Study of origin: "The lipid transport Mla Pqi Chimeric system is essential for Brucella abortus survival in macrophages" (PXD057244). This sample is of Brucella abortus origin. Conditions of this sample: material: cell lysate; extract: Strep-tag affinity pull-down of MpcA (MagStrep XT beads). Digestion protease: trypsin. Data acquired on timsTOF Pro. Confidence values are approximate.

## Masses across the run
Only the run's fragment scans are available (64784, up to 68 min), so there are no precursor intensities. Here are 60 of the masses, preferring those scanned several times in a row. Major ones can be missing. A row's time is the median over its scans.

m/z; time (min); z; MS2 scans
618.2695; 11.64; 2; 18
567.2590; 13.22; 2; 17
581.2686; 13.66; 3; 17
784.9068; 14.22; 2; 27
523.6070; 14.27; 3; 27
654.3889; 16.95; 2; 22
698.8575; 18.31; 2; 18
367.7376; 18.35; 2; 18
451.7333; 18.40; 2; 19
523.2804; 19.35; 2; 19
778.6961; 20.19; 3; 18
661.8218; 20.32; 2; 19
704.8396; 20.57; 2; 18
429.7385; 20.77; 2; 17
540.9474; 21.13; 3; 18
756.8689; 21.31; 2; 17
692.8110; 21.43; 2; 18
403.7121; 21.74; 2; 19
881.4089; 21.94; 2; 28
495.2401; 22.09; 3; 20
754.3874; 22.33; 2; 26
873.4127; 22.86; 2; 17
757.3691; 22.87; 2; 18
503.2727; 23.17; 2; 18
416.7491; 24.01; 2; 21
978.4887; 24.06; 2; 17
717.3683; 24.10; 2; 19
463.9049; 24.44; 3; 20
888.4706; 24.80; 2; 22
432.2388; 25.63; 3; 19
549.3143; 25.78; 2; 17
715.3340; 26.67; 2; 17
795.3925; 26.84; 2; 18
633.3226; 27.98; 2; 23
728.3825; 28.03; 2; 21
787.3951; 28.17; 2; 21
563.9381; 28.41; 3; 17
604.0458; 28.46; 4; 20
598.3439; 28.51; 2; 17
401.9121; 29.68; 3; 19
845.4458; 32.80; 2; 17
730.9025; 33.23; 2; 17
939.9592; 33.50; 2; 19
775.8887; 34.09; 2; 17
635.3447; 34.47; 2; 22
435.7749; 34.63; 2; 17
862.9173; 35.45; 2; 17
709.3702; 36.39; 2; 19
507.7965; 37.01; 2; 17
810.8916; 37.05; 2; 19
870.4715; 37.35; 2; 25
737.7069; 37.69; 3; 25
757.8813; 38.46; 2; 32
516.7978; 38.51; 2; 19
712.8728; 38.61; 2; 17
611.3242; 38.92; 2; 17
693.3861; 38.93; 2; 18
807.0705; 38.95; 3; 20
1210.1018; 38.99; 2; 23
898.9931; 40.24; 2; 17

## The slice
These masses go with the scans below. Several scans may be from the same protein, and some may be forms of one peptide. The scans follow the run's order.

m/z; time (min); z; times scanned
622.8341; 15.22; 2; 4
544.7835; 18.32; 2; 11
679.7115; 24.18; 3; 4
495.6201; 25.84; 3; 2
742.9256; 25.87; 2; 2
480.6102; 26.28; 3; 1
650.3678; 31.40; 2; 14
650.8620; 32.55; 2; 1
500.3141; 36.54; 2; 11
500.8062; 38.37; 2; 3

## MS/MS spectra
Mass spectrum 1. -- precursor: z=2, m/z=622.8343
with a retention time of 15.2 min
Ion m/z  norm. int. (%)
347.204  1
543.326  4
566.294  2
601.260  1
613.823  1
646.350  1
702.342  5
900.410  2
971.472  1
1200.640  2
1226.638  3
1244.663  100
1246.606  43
Assigned peaks: 543.326 is y5, 613.823 is parent-18^2+, 702.342 is b6, 971.472 is b9, 1244.663 is parent
Peptide matches:
1) RSTLEDTPAVR, probability 0.60
2) another sequence or form, probability 0.40

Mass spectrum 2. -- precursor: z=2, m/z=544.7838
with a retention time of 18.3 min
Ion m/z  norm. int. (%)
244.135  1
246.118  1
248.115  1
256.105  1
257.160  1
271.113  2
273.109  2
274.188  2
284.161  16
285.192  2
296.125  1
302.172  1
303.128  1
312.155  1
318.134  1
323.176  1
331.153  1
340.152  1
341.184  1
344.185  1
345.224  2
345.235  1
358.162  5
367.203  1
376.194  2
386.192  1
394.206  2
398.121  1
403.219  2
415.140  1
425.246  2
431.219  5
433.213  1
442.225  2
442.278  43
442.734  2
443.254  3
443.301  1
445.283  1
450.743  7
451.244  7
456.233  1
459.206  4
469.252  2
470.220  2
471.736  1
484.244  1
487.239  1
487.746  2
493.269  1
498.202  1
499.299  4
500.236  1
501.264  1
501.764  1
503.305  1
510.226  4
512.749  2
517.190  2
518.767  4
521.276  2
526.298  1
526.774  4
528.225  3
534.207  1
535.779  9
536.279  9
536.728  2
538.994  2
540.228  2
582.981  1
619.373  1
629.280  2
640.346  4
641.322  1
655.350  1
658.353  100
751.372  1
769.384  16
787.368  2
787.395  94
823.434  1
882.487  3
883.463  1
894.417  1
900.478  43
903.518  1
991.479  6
Assigned peaks: 257.160 is y2-17, 274.188 is y2, 284.161 is b3-18, 302.172 is b3, 340.152 is internal-LED-18, 345.224 is y3, 358.162 is internal-LED, 394.206 is y7^2+, 403.219 is a4, 425.246 is y4-17, 431.219 is b4, 442.225 is y8-17^2+, 442.278 is y4, 450.743 is y8^2+, 451.244 is y8^2+ isotope, 459.206 is internal-TLED, 501.264 is y9^2+, 526.298 is y5-17, 528.225 is b5-18, 535.779 is parent-18^2+, 536.279 is parent-18^2+ isotope, 629.280 is b6-18, 640.346 is y6-18, 641.322 is y6-17, 658.353 is y6, 769.384 is y7-18, 787.395 is y7, 883.463 is y8-17, 900.478 is y8
Peptide matches:
1) STLEDTPAVR, probability 0.99

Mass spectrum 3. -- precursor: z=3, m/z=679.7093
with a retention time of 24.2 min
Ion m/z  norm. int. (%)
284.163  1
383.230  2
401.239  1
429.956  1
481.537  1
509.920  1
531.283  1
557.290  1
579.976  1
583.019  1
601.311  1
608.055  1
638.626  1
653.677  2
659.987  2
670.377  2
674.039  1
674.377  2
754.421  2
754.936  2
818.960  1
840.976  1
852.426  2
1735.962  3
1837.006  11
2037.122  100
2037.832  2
Assigned peaks: 284.163 is b3-18, 383.230 is b4-18, 401.239 is b4, 674.039 is parent-17^3+, 674.377 is parent-17^3+ isotope, 754.421 is y13^2+, 818.960 is y14^2+, 1735.962 is y15, 1837.006 is y16, 2037.122 is parent
Peptide matches:
1) TVTVEQIGSPIRRPAEQR, probability 0.60
2) another sequence or form, probability 0.40

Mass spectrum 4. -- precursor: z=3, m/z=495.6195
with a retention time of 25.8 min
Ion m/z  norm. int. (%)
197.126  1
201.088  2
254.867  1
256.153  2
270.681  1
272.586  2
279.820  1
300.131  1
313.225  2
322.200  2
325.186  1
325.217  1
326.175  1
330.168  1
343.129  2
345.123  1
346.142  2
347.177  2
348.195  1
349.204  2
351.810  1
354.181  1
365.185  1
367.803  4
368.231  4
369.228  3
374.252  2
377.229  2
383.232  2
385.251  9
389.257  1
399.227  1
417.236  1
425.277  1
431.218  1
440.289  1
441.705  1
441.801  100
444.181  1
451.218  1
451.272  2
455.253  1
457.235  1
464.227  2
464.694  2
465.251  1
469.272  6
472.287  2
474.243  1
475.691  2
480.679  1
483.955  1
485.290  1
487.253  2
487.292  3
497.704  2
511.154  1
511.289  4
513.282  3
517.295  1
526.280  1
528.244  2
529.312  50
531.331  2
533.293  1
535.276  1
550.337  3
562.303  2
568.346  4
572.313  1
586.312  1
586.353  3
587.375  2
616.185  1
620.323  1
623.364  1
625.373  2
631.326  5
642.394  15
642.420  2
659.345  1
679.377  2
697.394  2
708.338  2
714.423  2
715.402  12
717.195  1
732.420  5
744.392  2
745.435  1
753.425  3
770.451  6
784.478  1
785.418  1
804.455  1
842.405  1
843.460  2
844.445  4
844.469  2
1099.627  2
Assigned peaks: 256.153 is y5-18^2+, 330.168 is internal-TVE, 349.204 is b7-18^2+, 368.231 is b4-18, 385.251 is y3, 455.253 is y4-17, 469.272 is b5-18, 472.287 is y4, 487.292 is b5, 511.289 is y5-18, 529.312 is y5, 568.346 is b6-18, 586.353 is b6, 625.373 is y6-17, 642.394 is y6, 697.394 is b7-18, 714.423 is y13^2+, 715.402 is b7, 753.425 is y7-17, 770.451 is y7, 843.460 is b8, 844.469 is b8 isotope, 1099.627 is y10
Peptide matches:
1) GKTVTVEQIGSPIR, probability 0.99

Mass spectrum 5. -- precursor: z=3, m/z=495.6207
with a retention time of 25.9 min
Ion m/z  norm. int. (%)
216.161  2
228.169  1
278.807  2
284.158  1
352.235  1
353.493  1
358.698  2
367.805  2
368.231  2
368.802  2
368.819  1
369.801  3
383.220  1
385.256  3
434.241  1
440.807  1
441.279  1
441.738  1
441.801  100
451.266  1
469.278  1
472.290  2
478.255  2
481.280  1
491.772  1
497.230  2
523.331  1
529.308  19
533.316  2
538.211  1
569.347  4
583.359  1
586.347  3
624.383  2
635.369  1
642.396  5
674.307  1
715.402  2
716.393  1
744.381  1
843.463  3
Same precursor as scan 4 and at about the same time. Shared peaks include that scan's b7, b8, y3, y4, y5 and y6.
Assigned peaks: 368.231 is b4-18, 385.256 is y3, 441.738 is y8-17^2+, 469.278 is b5-18, 472.290 is y4, 529.308 is y5, 624.383 is y6-18, 642.396 is y6, 715.402 is b7, 843.463 is b8
Peptide matches:
1) GKTVTVEQIGSPIR, probability 0.90

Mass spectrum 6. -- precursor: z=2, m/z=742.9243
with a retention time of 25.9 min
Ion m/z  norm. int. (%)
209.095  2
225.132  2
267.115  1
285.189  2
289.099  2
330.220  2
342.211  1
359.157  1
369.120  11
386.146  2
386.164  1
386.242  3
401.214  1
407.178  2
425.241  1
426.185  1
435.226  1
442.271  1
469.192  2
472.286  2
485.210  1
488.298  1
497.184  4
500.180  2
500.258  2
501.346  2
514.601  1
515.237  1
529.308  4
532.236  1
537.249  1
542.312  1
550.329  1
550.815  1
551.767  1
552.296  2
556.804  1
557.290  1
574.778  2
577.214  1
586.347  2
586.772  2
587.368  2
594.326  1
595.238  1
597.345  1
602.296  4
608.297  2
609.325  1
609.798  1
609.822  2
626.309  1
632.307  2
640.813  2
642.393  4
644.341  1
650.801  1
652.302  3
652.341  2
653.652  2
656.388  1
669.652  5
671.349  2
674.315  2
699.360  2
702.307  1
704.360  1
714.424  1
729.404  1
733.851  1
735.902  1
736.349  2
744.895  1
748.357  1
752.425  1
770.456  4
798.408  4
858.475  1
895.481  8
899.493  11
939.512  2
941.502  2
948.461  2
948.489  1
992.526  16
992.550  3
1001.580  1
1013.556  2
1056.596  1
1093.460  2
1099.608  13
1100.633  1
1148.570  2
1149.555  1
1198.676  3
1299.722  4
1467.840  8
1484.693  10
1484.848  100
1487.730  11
The same neutral mass as scan 4, at another charge and at about the same time. Recurring here: scan 4's y4, y5, y6, y7 and y10.
Assigned peaks: 386.242 is b4, 472.286 is y4, 529.308 is y5, 642.393 is y6, 770.456 is y7, 899.493 is y8, 939.512 is b9-17, 1013.556 is b10, 1099.608 is y10, 1198.676 is y11, 1299.722 is y12, 1484.848 is parent
Peptide matches:
1) GKTVTVEQIGSPIR, probability 0.99

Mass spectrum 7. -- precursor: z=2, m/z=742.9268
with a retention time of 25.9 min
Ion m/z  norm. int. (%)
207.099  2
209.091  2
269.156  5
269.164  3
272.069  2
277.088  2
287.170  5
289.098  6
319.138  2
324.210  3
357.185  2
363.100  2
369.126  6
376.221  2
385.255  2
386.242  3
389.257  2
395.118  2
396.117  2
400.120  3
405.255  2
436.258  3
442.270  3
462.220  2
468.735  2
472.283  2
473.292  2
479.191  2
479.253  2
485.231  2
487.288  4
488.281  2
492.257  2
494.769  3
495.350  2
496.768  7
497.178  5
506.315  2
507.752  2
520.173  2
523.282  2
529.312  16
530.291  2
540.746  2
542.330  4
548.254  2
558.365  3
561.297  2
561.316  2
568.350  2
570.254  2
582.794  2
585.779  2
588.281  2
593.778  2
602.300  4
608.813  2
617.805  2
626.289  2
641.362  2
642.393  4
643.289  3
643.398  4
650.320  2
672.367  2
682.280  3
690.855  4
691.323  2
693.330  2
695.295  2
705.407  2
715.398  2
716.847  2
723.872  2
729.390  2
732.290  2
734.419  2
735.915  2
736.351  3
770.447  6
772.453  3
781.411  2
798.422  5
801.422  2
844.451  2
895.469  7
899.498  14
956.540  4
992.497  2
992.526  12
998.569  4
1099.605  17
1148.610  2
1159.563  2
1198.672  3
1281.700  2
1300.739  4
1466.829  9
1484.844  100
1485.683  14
The same neutral mass as scan 5, at another charge and at about the same time. Shared peaks include scan 5's b7, y3, y4, y5 and y6.
Assigned peaks: 269.164 is b3-18, 287.170 is b3, 385.255 is y3, 386.242 is b4, 472.283 is y4, 487.288 is b5, 529.312 is y5, 568.350 is b6-18, 641.362 is y12-18^2+, 642.393 is y6, 705.407 is y13-18^2+, 715.398 is b7, 734.419 is parent-17^2+, 770.447 is y7, 899.498 is y8, 956.540 is b9, 998.569 is y9, 1099.605 is y10, 1198.672 is y11, 1281.700 is y12-18, 1484.844 is parent
Peptide matches:
1) GKTVTVEQIGSPIR, probability 0.99

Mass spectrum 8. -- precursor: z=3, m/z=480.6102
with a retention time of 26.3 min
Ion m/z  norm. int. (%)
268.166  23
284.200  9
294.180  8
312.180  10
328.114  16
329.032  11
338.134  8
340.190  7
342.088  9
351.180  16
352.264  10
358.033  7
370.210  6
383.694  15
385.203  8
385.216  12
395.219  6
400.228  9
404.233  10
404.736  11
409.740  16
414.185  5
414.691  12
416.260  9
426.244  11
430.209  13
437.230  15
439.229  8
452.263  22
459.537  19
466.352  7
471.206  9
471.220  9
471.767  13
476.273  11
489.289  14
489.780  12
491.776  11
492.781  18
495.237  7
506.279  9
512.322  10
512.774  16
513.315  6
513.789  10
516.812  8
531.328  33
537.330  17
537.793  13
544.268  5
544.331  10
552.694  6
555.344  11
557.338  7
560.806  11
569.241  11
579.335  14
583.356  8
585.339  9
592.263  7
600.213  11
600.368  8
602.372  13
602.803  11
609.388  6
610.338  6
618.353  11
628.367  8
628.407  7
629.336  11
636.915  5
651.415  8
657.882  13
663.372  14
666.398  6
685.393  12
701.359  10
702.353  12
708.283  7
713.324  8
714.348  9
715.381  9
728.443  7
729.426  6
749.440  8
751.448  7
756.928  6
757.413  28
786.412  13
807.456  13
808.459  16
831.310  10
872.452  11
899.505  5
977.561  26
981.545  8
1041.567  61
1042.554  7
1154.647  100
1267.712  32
Assigned peaks: 268.166 is b3-18, 284.200 is internal-LIG, 312.180 is y2, 351.180 is y5^2+, 395.219 is y3-64, 492.781 is y8^2+, 512.774 is y9-17^2+, 701.359 is y5, 807.456 is y7-64, 1041.567 is y9, 1154.647 is y10, 1267.712 is y11
Peptide matches:
1) ATLIGLGLNKM(ox)HR, probability 0.99

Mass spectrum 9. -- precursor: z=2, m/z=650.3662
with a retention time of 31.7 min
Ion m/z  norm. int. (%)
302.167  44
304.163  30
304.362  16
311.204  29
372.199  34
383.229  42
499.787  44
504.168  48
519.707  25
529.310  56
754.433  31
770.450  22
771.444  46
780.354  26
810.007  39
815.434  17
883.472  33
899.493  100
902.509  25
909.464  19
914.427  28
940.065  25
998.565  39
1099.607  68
Relative to scan 6, the neutral mass is about 185.12 Da lighter. Shared peaks include that scan's y5, y7, y8 and y10.
Assigned peaks: 302.167 is b3, 383.229 is b4-18, 499.787 is y9^2+, 529.310 is y5, 770.450 is y7, 899.493 is y8, 998.565 is y9, 1099.607 is y10
Peptide matches:
1) TVTVEQIGSPIR, probability 0.90

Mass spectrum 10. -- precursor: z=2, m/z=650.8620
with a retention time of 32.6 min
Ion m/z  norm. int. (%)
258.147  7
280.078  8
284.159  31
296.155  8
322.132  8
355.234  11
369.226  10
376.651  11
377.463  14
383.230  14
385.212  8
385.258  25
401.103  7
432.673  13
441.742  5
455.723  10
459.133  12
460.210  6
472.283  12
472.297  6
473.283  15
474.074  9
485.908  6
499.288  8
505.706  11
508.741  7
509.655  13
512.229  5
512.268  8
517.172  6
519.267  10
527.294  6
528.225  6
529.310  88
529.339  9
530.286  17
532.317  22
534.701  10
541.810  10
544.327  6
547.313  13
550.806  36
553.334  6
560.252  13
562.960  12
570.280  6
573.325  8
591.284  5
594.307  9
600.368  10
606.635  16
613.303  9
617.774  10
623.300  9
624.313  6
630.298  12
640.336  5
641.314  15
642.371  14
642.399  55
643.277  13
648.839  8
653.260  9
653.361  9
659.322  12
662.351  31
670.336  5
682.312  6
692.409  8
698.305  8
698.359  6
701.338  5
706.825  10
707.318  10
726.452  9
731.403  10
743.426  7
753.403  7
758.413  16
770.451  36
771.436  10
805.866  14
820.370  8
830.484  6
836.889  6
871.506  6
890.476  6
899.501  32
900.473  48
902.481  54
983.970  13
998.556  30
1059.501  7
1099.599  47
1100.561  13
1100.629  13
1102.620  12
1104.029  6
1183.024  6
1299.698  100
Assigned peaks: 258.147 is internal-IGS, 284.159 is b3-18, 383.230 is b4-18, 385.258 is y3, 441.742 is y8-17^2+, 472.283 is y4, 512.268 is b5-18, 529.310 is y5, 530.286 is b5, 640.336 is b6-18, 641.314 is b6-17, 642.399 is y6, 753.403 is b7-18, 770.451 is y7, 771.436 is b7, 899.501 is y8, 998.556 is y9, 1099.599 is y10
Peptide matches:
1) TVTVEQIGSPIR selected as M+1, probability 0.90

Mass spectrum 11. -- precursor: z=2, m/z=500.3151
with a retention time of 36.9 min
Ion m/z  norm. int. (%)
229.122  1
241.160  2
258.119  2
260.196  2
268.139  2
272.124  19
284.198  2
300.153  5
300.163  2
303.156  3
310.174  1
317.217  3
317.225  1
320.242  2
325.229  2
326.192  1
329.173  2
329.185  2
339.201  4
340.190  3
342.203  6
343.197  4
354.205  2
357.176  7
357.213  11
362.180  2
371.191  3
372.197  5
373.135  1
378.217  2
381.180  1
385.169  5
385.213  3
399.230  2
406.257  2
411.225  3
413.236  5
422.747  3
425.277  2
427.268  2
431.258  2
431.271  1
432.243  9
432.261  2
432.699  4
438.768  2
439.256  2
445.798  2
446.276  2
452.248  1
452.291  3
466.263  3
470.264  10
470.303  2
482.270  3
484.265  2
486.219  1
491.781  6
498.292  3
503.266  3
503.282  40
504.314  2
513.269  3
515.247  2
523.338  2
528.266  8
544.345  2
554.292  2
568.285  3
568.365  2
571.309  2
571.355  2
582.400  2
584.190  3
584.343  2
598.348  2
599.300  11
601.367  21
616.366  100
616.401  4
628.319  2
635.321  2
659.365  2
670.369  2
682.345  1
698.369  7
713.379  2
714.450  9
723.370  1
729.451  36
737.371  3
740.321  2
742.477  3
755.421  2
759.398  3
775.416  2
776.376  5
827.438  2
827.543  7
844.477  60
Assigned peaks: 357.213 is y3-17, 431.258 is y4, 544.345 is y5, 584.343 is y6-17, 601.367 is y6, 714.450 is y7, 827.543 is y8
Peptide matches:
1) ATLIGLGLNK, probability 0.90
Further peaks fit a co-eluting peptide: GVDILADAVK/2 at m/z 500.79, with 272.124 is b3, 317.217 is y3, 432.243 is y4, 498.292 is b5, 503.282 is y5, 616.366 is y6, 729.451 is y7, 844.477 is y8

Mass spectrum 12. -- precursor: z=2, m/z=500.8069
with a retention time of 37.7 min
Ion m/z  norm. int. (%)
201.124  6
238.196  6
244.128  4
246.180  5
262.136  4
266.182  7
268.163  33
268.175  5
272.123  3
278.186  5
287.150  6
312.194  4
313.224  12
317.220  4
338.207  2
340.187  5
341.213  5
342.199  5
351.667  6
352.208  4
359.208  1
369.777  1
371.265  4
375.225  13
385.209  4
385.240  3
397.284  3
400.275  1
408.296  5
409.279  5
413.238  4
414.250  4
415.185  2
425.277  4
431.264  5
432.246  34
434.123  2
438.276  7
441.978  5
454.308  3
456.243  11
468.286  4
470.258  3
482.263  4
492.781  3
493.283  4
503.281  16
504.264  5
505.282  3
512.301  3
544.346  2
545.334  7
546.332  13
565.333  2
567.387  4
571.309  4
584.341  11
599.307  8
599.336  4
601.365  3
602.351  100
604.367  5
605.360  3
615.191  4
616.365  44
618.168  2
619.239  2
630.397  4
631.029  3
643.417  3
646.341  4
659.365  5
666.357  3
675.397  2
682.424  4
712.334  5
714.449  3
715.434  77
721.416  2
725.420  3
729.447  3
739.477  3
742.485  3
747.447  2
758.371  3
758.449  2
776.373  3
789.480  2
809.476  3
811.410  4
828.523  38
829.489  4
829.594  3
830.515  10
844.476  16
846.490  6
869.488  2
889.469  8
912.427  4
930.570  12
Compared with scan 11, this peptide measures about 0.98 Da heavier. Shifted by that mass: that scan's y4 to 432.246, y5 to 545.334, y6 to 602.351, y7 to 715.434, y8 to 828.523.
Assigned peaks: 244.128 is y2-18, 262.136 is y2, 268.163 is b3-18, 375.225 is y3, 397.284 is internal-LIGL, 432.246 is y4, 438.276 is b5-18, 545.334 is y5, 602.351 is y6, 715.434 is y7, 739.477 is b8, 828.523 is y8
Peptide matches:
1) ATLIGLGLN(deam)K, probability 0.98

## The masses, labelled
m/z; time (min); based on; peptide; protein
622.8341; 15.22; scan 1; RSTLEDTPAVR (uncertain); rpmD, if the peptide is right
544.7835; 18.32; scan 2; STLEDTPAVR; rpmD
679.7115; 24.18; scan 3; TVTVEQIGSPIRRPAEQR (uncertain); rpmD, if the peptide is right
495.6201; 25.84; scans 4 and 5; GKTVTVEQIGSPIR; rpmD
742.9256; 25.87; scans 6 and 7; GKTVTVEQIGSPIR; rpmD
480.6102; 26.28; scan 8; ATLIGLGLNKM(ox)HR; rpmD
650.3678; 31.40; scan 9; TVTVEQIGSPIR; rpmD
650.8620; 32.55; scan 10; TVTVEQIGSPIR selected as M+1; rpmD
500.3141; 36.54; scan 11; ATLIGLGLNK; rpmD
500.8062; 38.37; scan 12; ATLIGLGLN(deam)K; rpmD

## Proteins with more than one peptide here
- Scans 2, 4, 5, 6, 7, 8, 9, 10, 11 and 12: 5 peptides of Large ribosomal subunit protein uL30 (rpmD, Q57CS6). These scans cover residues 6-19, 26-38 and 40-49 of its 65 residues. Scans 1 and 3 may belong here too.